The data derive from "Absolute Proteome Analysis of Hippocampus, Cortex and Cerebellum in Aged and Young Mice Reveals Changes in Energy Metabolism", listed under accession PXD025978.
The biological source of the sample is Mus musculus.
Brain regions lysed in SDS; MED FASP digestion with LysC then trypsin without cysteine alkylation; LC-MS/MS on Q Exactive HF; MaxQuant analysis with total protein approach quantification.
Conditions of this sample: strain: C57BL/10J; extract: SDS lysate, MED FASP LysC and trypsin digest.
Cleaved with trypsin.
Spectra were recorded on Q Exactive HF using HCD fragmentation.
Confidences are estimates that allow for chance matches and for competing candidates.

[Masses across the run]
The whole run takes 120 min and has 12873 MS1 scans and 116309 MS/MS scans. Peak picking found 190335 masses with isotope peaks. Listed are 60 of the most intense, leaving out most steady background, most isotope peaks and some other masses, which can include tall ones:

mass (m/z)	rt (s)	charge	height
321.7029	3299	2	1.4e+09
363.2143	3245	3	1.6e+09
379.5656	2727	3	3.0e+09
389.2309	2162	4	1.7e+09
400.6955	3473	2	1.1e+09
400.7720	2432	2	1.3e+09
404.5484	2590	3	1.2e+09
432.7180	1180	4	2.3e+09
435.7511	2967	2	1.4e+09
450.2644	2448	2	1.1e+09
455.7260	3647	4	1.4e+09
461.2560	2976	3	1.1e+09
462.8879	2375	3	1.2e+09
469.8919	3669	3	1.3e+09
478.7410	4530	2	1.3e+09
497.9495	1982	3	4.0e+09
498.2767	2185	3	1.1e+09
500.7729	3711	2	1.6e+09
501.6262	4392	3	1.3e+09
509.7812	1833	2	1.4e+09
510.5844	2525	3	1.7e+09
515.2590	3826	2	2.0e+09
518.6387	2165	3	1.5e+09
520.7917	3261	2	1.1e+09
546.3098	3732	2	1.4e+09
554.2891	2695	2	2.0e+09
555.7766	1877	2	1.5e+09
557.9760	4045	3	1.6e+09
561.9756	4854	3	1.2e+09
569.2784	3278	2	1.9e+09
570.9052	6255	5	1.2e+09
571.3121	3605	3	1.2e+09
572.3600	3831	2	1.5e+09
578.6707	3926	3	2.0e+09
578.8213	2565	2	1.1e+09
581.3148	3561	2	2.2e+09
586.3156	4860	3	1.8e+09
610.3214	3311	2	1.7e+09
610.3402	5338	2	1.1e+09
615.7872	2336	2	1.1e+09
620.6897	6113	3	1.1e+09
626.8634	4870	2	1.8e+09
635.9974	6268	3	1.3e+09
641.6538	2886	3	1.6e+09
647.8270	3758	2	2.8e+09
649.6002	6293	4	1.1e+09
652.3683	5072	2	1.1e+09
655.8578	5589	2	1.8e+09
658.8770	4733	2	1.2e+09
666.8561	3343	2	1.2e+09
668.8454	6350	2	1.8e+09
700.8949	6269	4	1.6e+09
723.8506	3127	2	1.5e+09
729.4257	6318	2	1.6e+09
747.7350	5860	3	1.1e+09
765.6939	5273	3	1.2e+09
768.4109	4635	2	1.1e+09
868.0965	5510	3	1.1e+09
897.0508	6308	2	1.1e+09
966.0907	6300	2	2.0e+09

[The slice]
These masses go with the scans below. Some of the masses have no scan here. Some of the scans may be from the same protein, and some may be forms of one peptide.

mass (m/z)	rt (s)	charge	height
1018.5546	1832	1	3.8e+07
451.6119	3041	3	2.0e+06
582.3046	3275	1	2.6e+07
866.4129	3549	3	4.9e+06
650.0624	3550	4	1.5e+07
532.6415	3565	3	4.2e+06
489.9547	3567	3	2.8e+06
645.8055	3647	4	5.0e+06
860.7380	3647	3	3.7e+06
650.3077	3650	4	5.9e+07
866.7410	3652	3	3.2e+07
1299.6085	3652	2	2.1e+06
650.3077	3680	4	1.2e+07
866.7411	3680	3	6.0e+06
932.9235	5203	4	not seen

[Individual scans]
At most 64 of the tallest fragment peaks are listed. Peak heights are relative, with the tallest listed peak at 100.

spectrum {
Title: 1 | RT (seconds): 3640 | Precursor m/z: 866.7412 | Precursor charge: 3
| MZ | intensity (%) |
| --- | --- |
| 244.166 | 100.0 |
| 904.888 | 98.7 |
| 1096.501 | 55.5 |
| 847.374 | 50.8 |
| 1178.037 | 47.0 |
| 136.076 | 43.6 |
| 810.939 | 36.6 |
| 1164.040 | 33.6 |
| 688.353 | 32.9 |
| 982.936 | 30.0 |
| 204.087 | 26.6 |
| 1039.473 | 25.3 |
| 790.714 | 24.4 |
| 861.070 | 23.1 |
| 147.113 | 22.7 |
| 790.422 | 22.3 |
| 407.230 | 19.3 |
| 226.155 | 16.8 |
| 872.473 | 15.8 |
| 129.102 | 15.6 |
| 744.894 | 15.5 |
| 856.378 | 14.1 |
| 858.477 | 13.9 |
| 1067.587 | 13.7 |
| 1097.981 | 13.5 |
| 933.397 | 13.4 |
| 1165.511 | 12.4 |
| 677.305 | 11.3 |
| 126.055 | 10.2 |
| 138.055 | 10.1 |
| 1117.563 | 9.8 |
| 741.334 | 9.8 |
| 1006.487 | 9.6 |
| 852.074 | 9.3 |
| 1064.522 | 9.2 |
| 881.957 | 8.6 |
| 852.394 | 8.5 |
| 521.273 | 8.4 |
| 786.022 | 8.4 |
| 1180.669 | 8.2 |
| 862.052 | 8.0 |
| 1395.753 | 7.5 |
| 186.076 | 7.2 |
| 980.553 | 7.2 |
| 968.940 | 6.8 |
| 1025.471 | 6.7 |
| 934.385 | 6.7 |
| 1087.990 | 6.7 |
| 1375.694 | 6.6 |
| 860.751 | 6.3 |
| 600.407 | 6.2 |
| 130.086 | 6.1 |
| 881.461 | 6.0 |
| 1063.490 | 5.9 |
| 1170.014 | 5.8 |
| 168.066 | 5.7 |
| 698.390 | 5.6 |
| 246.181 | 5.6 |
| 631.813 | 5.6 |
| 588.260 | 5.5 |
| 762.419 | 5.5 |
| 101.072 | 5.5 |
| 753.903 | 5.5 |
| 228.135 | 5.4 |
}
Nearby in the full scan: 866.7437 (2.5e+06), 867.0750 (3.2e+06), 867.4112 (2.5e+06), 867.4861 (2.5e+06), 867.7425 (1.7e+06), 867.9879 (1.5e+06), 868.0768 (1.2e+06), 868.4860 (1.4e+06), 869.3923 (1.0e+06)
Assignments: {"y1+": 147.113, "y2+": 244.166, "y3+": 407.230, "y4+": 521.273, "y10+": 1117.563, "b5+": 588.260, "b11++": 677.305, "b12++": 741.334, "b14++": 847.374, "b15++": 904.888, "b16++": 933.397, "b17++": 982.936, "b18++": 1039.473, "b19++": 1096.501, "b20++": 1178.037, "y1-H2O+": 129.102, "y1-NH3+": 130.086, "y2-H2O+": 226.155, "b19-NH3++": 1087.990, "precursor-NH3+++": 861.070, "LN internal": 228.135, "imm(Q)": 101.072, "imm(Y)": 136.076}
Proposed sequence: NDVCRPGRYYEQPDN[Deamidated]GVLNYPK (confidence 99%)
From: Sodium/potassium-transporting ATPase subunit beta-2 (Atp1b2, P14231)

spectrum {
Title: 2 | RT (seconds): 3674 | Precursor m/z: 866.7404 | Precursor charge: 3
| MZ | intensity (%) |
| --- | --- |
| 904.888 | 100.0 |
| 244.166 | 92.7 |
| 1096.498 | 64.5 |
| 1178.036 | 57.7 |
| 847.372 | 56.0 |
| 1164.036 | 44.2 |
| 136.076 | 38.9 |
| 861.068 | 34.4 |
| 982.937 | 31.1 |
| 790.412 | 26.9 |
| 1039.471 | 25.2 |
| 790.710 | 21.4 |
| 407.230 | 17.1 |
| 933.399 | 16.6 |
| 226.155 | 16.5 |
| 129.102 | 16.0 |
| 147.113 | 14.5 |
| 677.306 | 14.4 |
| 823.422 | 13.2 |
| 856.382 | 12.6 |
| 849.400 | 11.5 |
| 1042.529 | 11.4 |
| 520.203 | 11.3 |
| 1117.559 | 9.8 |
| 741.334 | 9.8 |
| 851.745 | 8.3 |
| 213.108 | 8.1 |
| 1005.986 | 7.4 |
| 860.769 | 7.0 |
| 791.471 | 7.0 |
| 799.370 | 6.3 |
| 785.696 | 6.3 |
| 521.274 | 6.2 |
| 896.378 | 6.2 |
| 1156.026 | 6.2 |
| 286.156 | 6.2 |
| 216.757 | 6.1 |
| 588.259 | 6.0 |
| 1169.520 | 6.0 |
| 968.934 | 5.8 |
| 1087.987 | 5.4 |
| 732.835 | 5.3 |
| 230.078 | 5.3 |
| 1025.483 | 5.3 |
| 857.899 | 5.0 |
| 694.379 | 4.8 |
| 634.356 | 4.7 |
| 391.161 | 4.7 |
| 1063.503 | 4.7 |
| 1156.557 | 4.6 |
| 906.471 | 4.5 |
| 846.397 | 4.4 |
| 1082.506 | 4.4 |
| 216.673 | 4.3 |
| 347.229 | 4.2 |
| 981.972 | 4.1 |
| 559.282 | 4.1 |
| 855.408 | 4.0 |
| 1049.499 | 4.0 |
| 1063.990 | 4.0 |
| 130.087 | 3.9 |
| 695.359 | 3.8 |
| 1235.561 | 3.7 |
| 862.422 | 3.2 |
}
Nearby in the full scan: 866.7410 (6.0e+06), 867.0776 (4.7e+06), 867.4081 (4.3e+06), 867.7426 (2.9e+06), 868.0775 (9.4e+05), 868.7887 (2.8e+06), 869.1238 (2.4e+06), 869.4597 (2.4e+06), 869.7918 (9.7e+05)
Same precursor as scan 1. Recurring here: that scan's b18++, b19++, b20++, y1+, y2+, y3+, y4+ and y10+.
Assignments: {"y1+": 147.113, "y2+": 244.166, "y3+": 407.230, "y4+": 521.274, "y5+": 634.356, "y10+": 1117.559, "y10++": 559.282, "y17++": 1005.986, "b2+": 230.078, "b5+": 588.259, "b11++": 677.306, "b12++": 741.334, "b14++": 847.372, "b15++": 904.888, "b16++": 933.399, "b17++": 982.937, "b18++": 1039.471, "b19++": 1096.498, "b20++": 1178.036, "y1-H2O+": 129.102, "y1-NH3+": 130.087, "y2-H2O+": 226.155, "b15-NH3++": 896.378, "b19-NH3++": 1087.987, "b20-NH3++": 1169.520, "precursor-NH3+++": 861.068, "imm(Y)": 136.076}
Proposed sequence: NDVCRPGRYYEQPDN[Deamidated]GVLNYPK (confidence 99%)
From: Sodium/potassium-transporting ATPase subunit beta-2 (Atp1b2, P14231)

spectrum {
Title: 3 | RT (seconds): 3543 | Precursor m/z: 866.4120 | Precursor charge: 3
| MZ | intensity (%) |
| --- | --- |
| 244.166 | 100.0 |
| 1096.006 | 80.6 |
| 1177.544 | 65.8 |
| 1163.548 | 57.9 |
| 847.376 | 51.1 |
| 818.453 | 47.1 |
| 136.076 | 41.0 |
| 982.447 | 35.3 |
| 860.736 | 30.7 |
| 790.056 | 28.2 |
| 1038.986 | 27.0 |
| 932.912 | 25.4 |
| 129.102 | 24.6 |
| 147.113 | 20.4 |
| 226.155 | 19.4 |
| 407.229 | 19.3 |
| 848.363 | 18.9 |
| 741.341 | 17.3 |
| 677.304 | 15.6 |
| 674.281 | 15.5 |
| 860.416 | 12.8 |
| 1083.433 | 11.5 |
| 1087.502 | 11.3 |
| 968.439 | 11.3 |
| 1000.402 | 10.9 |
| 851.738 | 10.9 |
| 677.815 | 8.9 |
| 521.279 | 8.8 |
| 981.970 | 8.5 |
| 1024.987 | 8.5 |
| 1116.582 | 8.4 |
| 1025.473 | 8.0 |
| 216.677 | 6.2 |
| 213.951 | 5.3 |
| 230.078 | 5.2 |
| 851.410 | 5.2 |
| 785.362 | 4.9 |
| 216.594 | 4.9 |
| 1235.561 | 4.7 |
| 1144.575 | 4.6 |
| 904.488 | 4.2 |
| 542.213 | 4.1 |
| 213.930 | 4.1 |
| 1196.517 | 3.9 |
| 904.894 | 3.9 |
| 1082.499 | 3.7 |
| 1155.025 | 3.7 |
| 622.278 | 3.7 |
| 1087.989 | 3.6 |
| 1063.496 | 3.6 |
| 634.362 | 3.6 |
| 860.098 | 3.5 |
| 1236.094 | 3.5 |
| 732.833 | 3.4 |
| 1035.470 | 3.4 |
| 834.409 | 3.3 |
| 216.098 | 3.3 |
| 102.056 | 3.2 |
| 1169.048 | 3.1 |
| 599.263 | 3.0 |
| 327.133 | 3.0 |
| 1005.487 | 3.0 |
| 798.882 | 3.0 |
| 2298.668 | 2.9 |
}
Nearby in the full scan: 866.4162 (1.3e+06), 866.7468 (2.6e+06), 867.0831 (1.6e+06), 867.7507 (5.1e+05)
Compared with scan 2, this peptide measures about 0.99 Da lighter. Shared peaks include that scan's b11++, b12++, b14++, y1+, y2+, y3+, y4+ and y5+. Shifted by that mass, divided by the ion's charge: scan 2's b16++ to 932.912, b17++ to 982.447, b18++ to 1038.986, b19++ to 1096.006, b20++ to 1177.544.
Assignments: {"y1+": 147.113, "y2+": 244.166, "y3+": 407.229, "y4+": 521.279, "y5+": 634.362, "y8+": 904.488, "y10+": 1116.582, "y17++": 1005.487, "y20+++": 790.056, "b2+": 230.078, "b11++": 677.304, "b12++": 741.341, "b14++": 847.376, "b16++": 932.912, "b17++": 982.447, "b18++": 1038.986, "b19++": 1096.006, "b20++": 1177.544, "y1-H2O+": 129.102, "y2-H2O+": 226.155, "b12-NH3++": 732.833, "b19-NH3++": 1087.502, "precursor-H2O+++": 860.416, "precursor-NH3+++": 860.736, "YY internal": 327.133, "imm(E)": 102.056, "imm(Y)": 136.076}
Proposed sequence: NDVCRPGRYYEQPDNGVLNYPK (confidence 99%)
From: Sodium/potassium-transporting ATPase subunit beta-2 (Atp1b2, P14231)

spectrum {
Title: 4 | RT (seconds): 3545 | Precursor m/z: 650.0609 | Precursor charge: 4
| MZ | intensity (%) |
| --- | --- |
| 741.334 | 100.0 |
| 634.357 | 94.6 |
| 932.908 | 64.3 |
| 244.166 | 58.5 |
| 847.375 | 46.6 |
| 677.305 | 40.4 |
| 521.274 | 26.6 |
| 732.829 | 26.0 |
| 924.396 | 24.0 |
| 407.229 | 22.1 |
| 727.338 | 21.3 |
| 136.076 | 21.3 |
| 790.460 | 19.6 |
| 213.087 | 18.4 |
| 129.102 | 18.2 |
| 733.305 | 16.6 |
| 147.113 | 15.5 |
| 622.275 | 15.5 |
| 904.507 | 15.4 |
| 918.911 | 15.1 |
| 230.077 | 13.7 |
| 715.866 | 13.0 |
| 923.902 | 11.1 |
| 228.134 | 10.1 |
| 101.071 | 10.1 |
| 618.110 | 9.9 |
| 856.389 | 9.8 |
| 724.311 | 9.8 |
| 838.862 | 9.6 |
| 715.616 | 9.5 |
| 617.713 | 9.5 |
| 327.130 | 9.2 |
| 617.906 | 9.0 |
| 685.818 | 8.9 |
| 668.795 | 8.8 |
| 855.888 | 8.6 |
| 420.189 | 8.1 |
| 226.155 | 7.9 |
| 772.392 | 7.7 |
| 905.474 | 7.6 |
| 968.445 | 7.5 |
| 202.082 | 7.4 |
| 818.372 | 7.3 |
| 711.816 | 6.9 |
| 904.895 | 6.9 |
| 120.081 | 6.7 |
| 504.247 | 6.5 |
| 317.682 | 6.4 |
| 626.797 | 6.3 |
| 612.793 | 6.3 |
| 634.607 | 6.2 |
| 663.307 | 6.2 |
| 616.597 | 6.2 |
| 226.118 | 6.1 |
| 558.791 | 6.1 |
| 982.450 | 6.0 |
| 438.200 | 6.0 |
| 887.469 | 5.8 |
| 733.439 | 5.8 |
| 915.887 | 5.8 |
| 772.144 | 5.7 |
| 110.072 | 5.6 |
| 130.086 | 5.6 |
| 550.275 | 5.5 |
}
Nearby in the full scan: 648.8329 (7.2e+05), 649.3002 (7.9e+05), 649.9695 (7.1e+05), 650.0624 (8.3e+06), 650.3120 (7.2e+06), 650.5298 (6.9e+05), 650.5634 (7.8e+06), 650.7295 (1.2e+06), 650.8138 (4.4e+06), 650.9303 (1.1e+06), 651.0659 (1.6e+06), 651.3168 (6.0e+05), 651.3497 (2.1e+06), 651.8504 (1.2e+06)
Same neutral mass as scan 3, in a different charge state and at about the same time. Recurring here: scan 3's b14++, b16++, b17++, y1+, y2+, y3+, y4+ and y5+.
Assignments: {"y1+": 147.113, "y2+": 244.166, "y3+": 407.229, "y4+": 521.274, "y5+": 634.357, "y5++": 317.682, "y7+": 790.460, "y10++": 558.791, "b2+": 230.077, "b10++": 612.793, "b11++": 677.305, "b12++": 741.334, "b14++": 847.375, "b16++": 932.908, "b16+++": 622.275, "b17++": 982.450, "y1-H2O+": 129.102, "y1-NH3+": 130.086, "y2-H2O+": 226.155, "y4-NH3+": 504.247, "y8-NH3+": 887.469, "y10-NH3++": 550.275, "b7-H2O+": 724.311, "b11-NH3++": 668.795, "b12-NH3++": 732.829, "b14-NH3++": 838.862, "b16-H2O++": 923.902, "b16-NH3++": 924.396, "a2+": 202.082, "PD internal": 213.087, "QP internal": 226.118, "LN internal": 228.134, "PDN internal": 327.130, "imm(Q)": 101.071, "imm(Y)": 136.076}
Proposed sequence: NDVCRPGRYYEQPDNGVLNYPK (confidence 99%)
From: Sodium/potassium-transporting ATPase subunit beta-2 (Atp1b2, P14231)

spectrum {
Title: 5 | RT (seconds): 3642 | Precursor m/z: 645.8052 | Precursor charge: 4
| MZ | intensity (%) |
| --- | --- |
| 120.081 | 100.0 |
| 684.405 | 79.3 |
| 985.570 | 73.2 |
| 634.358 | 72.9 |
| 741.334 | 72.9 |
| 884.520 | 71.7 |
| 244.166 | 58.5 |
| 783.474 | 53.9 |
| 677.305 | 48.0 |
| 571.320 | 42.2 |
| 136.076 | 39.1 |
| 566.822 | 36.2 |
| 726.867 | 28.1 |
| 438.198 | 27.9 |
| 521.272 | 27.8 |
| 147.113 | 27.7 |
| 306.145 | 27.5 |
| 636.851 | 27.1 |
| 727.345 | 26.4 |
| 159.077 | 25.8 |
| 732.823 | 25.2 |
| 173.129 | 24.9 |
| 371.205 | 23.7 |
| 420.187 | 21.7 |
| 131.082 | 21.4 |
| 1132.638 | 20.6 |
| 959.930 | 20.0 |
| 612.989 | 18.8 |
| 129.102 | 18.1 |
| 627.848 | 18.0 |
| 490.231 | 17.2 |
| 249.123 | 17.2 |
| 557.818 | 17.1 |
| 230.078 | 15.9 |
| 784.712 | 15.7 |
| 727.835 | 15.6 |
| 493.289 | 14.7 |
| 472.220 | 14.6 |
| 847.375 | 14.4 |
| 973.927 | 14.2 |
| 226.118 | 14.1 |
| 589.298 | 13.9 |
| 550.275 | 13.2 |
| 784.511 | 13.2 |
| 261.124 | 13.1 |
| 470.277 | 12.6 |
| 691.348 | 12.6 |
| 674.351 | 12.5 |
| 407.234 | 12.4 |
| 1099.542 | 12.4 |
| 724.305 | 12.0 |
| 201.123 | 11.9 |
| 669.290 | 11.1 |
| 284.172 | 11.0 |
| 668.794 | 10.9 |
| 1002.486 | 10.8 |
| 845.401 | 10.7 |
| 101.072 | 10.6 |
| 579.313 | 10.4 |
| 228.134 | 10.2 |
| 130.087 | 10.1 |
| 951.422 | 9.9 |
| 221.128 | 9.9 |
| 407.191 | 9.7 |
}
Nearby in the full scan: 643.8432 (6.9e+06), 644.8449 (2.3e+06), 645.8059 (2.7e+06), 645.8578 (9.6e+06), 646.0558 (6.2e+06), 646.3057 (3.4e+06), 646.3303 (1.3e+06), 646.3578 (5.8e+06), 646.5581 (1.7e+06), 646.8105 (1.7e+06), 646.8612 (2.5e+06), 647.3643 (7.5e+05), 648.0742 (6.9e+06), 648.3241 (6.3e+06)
Assignments: {"y1+": 147.113, "y2+": 244.166, "y4+": 521.272, "y5+": 634.358, "y9+": 1002.486, "y10+": 1099.542, "y10++": 550.275, "b2+": 230.078, "b11++": 677.305, "b12++": 741.334, "b14++": 847.375, "b17++": 973.927, "y1-H2O+": 129.102, "y1-NH3+": 130.087, "b11-NH3++": 668.794, "b12-NH3++": 732.823, "imm(Q)": 101.072, "imm(Y)": 136.076, "b11-NH3++ iso1": 669.290}
Proposed sequence: NDVCRPGRYYEQPDN[Ammonia-loss]GVLNYPK (confidence 40%)
From: Sodium/potassium-transporting ATPase subunit beta-2 (Atp1b2, P14231), if the peptide is right

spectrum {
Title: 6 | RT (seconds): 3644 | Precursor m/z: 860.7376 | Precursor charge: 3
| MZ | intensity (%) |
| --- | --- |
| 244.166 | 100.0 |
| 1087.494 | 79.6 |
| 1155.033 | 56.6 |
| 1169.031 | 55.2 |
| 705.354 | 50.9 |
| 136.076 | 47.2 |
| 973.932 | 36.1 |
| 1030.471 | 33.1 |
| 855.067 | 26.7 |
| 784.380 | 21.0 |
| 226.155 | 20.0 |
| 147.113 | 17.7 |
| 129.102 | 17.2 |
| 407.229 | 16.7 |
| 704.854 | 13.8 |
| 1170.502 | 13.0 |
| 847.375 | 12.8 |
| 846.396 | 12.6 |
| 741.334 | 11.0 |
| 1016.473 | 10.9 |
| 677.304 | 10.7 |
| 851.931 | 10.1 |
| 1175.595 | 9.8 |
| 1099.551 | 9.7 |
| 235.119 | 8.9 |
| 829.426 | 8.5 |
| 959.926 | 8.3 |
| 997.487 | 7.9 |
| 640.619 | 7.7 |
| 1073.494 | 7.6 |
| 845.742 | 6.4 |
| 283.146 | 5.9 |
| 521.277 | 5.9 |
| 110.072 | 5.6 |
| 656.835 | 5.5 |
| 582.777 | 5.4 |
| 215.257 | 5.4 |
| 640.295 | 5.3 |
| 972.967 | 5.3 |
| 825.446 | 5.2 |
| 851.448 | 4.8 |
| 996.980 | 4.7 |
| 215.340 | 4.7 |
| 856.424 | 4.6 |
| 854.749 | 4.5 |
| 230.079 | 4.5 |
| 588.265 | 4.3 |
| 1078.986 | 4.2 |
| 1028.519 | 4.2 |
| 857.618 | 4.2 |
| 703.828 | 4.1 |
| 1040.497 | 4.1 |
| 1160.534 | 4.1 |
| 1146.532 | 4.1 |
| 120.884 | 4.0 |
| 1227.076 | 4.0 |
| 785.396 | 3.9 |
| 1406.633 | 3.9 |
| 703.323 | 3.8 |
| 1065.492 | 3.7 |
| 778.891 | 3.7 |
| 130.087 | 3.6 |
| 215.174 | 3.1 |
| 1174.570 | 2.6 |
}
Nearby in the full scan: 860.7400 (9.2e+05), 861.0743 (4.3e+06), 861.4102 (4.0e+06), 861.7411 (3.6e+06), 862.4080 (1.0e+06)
Assignments: {"y1+": 147.113, "y2+": 244.166, "y3+": 407.229, "y4+": 521.277, "y10+": 1099.551, "y17++": 996.980, "y20+++": 784.380, "b2+": 230.079, "b5+": 588.265, "b11++": 677.304, "b12++": 741.334, "b14++": 847.375, "b17++": 973.932, "b18++": 1030.471, "b19++": 1087.494, "b20++": 1169.031, "y1-H2O+": 129.102, "y1-NH3+": 130.087, "y2-H2O+": 226.155, "b19-NH3++": 1078.986, "precursor-H2O+++": 854.749, "precursor-NH3+++": 855.067, "imm(Y)": 136.076, "y17++ iso1": 997.487}
Proposed sequence: NDVCRPGRYYEQPDN[Ammonia-loss]GVLNYPK (confidence 40%)
From: Sodium/potassium-transporting ATPase subunit beta-2 (Atp1b2, P14231), if the peptide is right

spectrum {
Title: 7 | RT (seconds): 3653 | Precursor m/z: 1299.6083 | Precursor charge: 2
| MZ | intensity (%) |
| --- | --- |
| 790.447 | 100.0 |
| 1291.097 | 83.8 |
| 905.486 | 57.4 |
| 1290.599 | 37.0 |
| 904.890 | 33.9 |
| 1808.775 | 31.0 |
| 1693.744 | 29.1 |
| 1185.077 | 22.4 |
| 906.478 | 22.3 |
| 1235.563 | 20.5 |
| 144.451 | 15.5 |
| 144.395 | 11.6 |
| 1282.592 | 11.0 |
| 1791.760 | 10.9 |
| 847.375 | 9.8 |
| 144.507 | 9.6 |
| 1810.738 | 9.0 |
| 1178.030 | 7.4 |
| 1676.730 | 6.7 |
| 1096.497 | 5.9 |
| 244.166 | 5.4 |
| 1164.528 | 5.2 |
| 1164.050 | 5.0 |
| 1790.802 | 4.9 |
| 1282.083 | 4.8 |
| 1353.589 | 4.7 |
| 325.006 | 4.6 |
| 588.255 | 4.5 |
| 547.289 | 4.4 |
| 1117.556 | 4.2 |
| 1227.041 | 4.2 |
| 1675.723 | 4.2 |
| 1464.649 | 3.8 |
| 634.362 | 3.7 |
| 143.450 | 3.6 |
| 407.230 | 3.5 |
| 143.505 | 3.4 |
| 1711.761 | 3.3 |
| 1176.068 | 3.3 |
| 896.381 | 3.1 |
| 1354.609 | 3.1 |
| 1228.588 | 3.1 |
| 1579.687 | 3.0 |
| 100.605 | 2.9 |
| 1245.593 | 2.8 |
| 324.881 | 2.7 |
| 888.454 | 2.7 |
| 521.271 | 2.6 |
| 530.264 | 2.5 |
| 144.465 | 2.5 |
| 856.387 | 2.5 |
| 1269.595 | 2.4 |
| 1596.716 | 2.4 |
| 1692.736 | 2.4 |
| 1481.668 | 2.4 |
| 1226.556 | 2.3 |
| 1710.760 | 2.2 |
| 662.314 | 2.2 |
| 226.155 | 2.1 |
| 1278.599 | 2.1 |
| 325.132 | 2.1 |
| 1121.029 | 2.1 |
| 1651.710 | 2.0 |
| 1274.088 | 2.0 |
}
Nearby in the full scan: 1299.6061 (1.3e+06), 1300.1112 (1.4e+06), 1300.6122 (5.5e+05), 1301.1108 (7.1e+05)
Same neutral mass as scan 1, in a different charge state and at about the same time. Recurring here: that scan's b14++, b15++, b19++, b20++, y2+, y3+, y4+ and y10+.
Assignments: {"y2+": 244.166, "y3+": 407.230, "y4+": 521.271, "y5+": 634.362, "y7+": 790.447, "y10+": 1117.556, "y20++": 1185.077, "b5+": 588.255, "b11+": 1353.589, "b12+": 1481.668, "b14+": 1693.744, "b14++": 847.375, "b15+": 1808.775, "b15++": 904.890, "b19++": 1096.497, "b20++": 1178.030, "b21++": 1226.556, "y2-H2O+": 226.155, "y8-NH3+": 888.454, "y11-NH3+": 1228.588, "y20-H2O++": 1176.068, "b12-NH3+": 1464.649, "b14-H2O+": 1675.723, "b14-NH3+": 1676.730, "b15-NH3+": 1791.760, "b15-NH3++": 896.381, "precursor-H2O++": 1290.599, "precursor-NH3++": 1291.097}
Proposed sequence: NDVCRPGRYYEQPDN[Deamidated]GVLNYPK (confidence 99%)
From: Sodium/potassium-transporting ATPase subunit beta-2 (Atp1b2, P14231)

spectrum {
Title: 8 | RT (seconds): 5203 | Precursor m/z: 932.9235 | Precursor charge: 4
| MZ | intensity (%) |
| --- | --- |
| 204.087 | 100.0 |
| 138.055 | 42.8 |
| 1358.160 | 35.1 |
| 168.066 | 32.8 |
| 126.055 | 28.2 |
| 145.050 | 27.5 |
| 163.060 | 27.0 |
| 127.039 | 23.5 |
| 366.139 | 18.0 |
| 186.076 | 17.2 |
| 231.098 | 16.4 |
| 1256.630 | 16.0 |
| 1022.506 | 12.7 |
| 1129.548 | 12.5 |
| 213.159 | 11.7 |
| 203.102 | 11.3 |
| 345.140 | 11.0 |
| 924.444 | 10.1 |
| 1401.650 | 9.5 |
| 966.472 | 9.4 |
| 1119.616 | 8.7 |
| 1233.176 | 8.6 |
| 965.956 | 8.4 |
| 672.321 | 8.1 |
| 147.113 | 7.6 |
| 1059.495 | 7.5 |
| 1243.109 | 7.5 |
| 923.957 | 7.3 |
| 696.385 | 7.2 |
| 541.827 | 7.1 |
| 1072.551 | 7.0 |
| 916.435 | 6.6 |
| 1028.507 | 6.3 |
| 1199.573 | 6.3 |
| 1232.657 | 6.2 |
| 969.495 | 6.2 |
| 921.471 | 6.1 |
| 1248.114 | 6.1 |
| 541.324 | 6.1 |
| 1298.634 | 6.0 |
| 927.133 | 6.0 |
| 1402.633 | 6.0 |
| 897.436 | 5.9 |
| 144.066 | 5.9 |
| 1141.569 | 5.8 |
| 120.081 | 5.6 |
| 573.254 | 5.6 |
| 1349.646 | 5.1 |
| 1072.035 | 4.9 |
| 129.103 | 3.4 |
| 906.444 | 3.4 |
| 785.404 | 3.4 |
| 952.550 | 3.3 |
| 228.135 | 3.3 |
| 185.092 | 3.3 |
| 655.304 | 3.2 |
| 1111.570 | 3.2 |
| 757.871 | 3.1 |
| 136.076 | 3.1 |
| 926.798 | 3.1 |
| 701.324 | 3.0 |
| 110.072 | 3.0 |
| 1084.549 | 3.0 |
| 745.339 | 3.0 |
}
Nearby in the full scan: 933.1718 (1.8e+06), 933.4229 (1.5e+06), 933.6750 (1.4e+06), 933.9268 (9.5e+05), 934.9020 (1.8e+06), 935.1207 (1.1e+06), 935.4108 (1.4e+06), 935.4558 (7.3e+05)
Assignments: {"y1+": 147.113, "y6+": 696.385, "y8+": 969.495, "y10+": 1199.573, "y12+": 1401.650, "y12++": 701.324, "y13++": 757.871, "y19++": 1084.549, "y20++": 1141.569, "b2+": 231.098, "b3+": 345.140, "b5+": 573.254, "b6+": 672.321, "b7+": 785.404, "y1-H2O+": 129.103, "b6-NH3+": 655.304, "a2+": 203.102, "oxonium HexNAc fragment": 138.055, "oxonium HexNAc fragment": 144.066, "oxonium HexNAc-2H2O": 168.066, "oxonium HexNAc-H2O": 186.076, "oxonium HexNAc": 204.087, "oxonium HexHexNAc": 366.139, "Y0++": 1256.630, "Y1++": 1358.160, "VI internal": 213.159, "NL internal": 228.135, "imm(H)": 110.072}
Proposed sequence: TENLDVIVN[Glycan:HexNAc2Hex5]ISDTESWGQHVQK (confidence 90%)
From: Sodium/potassium-transporting ATPase subunit beta-2 (Atp1b2, P14231)

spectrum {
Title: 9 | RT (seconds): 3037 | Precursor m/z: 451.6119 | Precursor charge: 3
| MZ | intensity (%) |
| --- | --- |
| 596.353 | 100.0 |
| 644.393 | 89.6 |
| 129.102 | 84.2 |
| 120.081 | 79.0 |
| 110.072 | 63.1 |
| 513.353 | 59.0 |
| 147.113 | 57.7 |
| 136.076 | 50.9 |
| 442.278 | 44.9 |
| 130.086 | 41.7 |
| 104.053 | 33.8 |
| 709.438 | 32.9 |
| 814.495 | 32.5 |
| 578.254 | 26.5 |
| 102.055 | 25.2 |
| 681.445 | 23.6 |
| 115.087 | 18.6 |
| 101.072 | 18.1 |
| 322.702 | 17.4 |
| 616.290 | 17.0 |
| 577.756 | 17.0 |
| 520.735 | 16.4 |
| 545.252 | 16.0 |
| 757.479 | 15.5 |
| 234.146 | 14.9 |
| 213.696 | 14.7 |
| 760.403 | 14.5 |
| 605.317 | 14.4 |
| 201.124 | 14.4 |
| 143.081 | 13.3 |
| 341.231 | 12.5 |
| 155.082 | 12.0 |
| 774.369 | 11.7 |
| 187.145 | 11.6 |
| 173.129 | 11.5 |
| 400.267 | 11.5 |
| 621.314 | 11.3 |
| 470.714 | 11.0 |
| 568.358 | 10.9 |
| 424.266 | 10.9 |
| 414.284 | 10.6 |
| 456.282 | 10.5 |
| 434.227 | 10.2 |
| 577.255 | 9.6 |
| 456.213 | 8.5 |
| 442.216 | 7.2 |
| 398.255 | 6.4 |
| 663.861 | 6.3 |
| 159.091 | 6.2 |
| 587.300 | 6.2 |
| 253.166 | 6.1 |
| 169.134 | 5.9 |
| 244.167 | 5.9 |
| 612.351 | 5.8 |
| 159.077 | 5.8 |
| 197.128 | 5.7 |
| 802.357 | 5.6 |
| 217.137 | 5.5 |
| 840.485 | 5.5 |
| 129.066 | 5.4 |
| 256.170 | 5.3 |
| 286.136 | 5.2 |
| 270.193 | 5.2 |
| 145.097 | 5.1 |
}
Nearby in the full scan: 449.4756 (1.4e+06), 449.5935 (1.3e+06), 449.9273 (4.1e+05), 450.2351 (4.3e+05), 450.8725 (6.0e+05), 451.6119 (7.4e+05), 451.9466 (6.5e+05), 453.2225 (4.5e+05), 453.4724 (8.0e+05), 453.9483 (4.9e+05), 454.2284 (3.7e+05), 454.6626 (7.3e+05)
Assignments: {"y1+": 147.113, "y2+": 244.167, "y3+": 400.267, "y4+": 513.353, "y5+": 644.393, "y5++": 322.702, "y6+": 757.479, "y7+": 814.495, "y8++": 456.282, "b2+": 270.193, "b3+": 341.231, "b4+": 442.278, "b6+": 596.353, "b7+": 709.438, "b8+": 840.485, "y1-H2O+": 129.102, "y1-NH3+": 130.086, "b2-NH3+": 253.166, "b4-H2O+": 424.266, "a4+": 414.284, "a6+": 568.358, "a7+": 681.445, "PG internal": 155.082, "imm(M)": 104.053}
Proposed sequence: RLATPGLMIRPK (confidence 99%)
From: Sodium/potassium-transporting ATPase subunit beta-2 (Atp1b2, P14231)

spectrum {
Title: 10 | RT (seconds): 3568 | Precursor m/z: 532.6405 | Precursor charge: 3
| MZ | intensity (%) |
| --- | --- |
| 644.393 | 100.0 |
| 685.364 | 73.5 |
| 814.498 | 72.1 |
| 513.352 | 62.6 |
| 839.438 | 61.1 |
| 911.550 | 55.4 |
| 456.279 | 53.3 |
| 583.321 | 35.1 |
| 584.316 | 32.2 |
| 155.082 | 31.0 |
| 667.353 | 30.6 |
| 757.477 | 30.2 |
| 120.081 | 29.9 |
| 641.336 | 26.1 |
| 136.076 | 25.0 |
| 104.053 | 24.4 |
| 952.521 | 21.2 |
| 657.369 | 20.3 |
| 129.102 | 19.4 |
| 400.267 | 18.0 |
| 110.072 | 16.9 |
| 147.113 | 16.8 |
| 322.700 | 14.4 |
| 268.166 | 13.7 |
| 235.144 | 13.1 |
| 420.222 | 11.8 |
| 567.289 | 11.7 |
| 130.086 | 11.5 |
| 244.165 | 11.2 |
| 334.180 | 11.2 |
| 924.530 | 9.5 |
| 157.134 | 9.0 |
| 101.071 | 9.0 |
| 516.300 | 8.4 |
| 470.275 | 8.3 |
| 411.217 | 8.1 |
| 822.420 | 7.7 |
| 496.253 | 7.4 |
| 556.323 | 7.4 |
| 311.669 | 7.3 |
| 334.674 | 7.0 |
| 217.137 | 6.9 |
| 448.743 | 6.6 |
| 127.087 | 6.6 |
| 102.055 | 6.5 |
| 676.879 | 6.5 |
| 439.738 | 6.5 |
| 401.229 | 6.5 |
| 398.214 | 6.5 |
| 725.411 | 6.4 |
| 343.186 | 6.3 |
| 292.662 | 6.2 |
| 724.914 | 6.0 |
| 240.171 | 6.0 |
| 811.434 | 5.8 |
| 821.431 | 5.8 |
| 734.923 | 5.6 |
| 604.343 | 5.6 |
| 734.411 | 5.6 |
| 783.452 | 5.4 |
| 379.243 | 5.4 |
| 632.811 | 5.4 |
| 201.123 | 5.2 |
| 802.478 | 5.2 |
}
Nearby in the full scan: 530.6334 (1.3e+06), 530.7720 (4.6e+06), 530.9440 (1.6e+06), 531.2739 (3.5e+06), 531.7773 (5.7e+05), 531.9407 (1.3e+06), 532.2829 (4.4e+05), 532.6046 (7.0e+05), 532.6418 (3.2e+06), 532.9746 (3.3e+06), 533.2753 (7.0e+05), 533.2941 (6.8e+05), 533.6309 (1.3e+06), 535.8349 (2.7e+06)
Compared with scan 9, this peptide measures about 243.09 Da heavier. Recurring here: scan 9's y2+, y3+, y4+, y5+, y5++, y6+, y7+ and y8++. Moved by the same mass: that scan's b3+ to 584.316 (b5+ here), b4+ to 685.364 (b6+ here), b6+ to 839.438 (b8+ here), b7+ to 952.521 (b9+ here).
Assignments: {"y1+": 147.113, "y2+": 244.165, "y3+": 400.267, "y4+": 513.352, "y5+": 644.393, "y5++": 322.700, "y6+": 757.477, "y6++": 379.243, "y7+": 814.498, "y8+": 911.550, "y8++": 456.279, "b5+": 584.316, "b5++": 292.662, "b6+": 685.364, "b6++": 343.186, "b8+": 839.438, "b8++": 420.222, "b9+": 952.521, "b12++": 676.879, "b13++": 725.411, "y1-H2O+": 129.102, "y1-NH3+": 130.086, "b4-NH3+": 496.253, "b5-NH3+": 567.289, "b6-H2O+": 667.353, "b6-H2O++": 334.180, "b6-NH3++": 334.674, "b8-H2O+": 821.431, "b8-H2O++": 411.217, "a1+": 101.071, "a5+": 556.323, "a6+": 657.369, "a9+": 924.530, "PG-CO internal": 127.087, "PG internal": 155.082, "PGL internal": 268.166, "imm(M)": 104.053}
Proposed sequence: QDRLATPGLMIRPK (confidence 99%)
From: Sodium/potassium-transporting ATPase subunit beta-2 (Atp1b2, P14231)

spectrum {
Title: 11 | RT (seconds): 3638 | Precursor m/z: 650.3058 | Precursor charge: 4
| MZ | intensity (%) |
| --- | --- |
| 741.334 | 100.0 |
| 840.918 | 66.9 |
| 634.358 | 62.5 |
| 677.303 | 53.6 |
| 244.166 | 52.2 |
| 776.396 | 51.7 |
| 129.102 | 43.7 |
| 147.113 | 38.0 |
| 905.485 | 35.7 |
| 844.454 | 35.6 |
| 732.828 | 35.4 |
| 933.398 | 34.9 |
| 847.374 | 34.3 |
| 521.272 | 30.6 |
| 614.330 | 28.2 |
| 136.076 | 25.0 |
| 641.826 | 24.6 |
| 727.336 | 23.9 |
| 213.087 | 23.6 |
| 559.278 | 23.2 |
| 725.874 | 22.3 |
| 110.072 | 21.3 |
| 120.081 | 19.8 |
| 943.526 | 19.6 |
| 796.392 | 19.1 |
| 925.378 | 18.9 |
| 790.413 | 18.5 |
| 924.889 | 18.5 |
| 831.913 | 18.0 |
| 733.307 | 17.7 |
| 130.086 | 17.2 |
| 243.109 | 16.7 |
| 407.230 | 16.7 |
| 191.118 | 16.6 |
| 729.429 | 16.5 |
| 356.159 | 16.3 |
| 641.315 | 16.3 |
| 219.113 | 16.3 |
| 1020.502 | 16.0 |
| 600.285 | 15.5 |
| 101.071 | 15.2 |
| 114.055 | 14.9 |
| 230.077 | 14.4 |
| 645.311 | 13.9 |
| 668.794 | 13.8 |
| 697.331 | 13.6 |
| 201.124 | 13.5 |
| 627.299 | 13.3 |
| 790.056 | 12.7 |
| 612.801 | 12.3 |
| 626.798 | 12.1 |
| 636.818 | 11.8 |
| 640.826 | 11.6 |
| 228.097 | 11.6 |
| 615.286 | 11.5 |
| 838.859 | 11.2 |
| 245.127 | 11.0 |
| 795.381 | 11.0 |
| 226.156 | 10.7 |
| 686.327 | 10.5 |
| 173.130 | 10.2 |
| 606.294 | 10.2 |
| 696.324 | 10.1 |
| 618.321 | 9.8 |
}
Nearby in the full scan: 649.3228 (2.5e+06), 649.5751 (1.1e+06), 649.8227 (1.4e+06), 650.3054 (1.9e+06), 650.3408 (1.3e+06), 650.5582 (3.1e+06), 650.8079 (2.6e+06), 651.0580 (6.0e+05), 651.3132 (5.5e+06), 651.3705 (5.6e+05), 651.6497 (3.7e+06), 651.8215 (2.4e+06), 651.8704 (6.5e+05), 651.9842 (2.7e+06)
The same neutral mass as scan 2, at another charge. Recurring here: that scan's b14++, b16++, y1+, y2+, y3+, y4+, y5+ and y10++.
Assignments: {"y1+": 147.113, "y2+": 244.166, "y3+": 407.230, "y4+": 521.272, "y5+": 634.358, "y9+": 1020.502, "y10++": 559.278, "b2+": 230.077, "b11++": 677.303, "b12++": 741.334, "b14++": 847.374, "b16++": 933.398, "y1-H2O+": 129.102, "y1-NH3+": 130.086, "y2-H2O+": 226.156, "b11-NH3++": 668.794, "b14-NH3++": 838.859, "b16-NH3++": 924.889, "PD internal": 213.087, "imm(Q)": 101.071, "imm(Y)": 136.076}
Proposed sequence: NDVCRPGRYYEQPDN[Deamidated]GVLNYPK (confidence 98%)
From: Sodium/potassium-transporting ATPase subunit beta-2 (Atp1b2, P14231)

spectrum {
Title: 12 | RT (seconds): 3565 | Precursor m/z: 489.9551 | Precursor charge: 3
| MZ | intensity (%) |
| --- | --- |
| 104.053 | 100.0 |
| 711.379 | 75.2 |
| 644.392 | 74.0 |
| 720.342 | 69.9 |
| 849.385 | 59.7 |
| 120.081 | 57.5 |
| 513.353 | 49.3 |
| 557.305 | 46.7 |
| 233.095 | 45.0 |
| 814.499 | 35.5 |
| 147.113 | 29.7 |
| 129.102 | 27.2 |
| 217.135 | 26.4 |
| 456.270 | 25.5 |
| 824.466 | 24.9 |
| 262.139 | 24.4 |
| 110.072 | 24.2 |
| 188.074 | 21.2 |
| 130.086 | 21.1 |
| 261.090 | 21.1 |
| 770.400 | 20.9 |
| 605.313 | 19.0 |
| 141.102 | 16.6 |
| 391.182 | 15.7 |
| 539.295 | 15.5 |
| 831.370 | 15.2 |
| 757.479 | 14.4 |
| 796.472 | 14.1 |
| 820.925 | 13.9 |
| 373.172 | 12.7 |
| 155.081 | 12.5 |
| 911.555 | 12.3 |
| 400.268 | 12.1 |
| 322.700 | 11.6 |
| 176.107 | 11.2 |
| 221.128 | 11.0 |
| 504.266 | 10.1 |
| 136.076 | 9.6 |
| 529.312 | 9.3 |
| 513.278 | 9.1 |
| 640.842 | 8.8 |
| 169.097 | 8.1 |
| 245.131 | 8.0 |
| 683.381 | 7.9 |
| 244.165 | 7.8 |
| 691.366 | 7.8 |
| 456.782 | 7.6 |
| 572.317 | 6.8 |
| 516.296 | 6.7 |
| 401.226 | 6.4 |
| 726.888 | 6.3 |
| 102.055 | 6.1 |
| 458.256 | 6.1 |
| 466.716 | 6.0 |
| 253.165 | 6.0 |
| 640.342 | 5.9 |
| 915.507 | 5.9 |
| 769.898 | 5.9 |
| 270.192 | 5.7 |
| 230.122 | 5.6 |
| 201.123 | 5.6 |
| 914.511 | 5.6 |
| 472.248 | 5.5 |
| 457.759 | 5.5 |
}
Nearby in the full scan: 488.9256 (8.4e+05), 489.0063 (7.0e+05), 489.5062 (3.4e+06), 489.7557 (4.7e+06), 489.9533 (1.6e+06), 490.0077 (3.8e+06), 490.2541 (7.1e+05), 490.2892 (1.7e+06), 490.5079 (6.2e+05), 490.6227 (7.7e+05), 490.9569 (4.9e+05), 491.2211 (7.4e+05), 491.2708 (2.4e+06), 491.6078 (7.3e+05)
Against scan 9, the neutral mass is about 115.03 Da heavier. Shared peaks include that scan's y1+, y2+, y3+, y4+, y5+, y5++, y6+ and y7+. Moved by the same mass: that scan's b4+ to 557.305 (b5+ here), b6+ to 711.379 (b7+ here), b7+ to 824.466 (b8+ here).
Assignments: {"y1+": 147.113, "y2+": 244.165, "y3+": 400.268, "y4+": 513.353, "y5+": 644.392, "y5++": 322.700, "y6+": 757.479, "y7+": 814.499, "y8+": 911.555, "b5+": 557.305, "b7+": 711.379, "b8+": 824.466, "y1-H2O+": 129.102, "y1-NH3+": 130.086, "b5-H2O+": 539.295, "a5+": 529.312, "a7+": 683.381, "a8+": 796.472, "PG internal": 155.081, "LM internal": 245.131, "RL internal": 270.192, "imm(M)": 104.053}
Proposed sequence: DRLATPGLMIRPK (confidence 99%)
From: Sodium/potassium-transporting ATPase subunit beta-2 (Atp1b2, P14231)

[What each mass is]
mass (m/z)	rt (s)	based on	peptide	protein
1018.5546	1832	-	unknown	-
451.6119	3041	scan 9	RLATPGLMIRPK	Atp1b2
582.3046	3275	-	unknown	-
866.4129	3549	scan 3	NDVCRPGRYYEQPDNGVLNYPK	Atp1b2
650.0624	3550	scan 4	NDVCRPGRYYEQPDNGVLNYPK	Atp1b2
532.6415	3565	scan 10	QDRLATPGLMIRPK	Atp1b2
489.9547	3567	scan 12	DRLATPGLMIRPK	Atp1b2
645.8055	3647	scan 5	NDVCRPGRYYEQPDN[Ammonia-loss]GVLNYPK (only a guess)	Atp1b2, if the peptide is right
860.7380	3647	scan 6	NDVCRPGRYYEQPDN[Ammonia-loss]GVLNYPK (only a guess)	Atp1b2, if the peptide is right
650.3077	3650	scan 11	NDVCRPGRYYEQPDN[Deamidated]GVLNYPK	Atp1b2
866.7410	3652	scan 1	NDVCRPGRYYEQPDN[Deamidated]GVLNYPK	Atp1b2
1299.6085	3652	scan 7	NDVCRPGRYYEQPDN[Deamidated]GVLNYPK	Atp1b2
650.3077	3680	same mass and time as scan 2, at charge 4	NDVCRPGRYYEQPDN[Deamidated]GVLNYPK	Atp1b2
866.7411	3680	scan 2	NDVCRPGRYYEQPDN[Deamidated]GVLNYPK	Atp1b2
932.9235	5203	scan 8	TENLDVIVN[Glycan:HexNAc2Hex5]ISDTESWGQHVQK	Atp1b2

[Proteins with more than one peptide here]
- Scans 1, 2, 3, 4, 7, 8, 9, 10, 11 and 12: 5 peptides of Sodium/potassium-transporting ATPase subunit beta-2 (Atp1b2, P14231). These scans cover residues 74-109 and 126-147 of its 290 residues. Scans 5 and 6 may belong here too.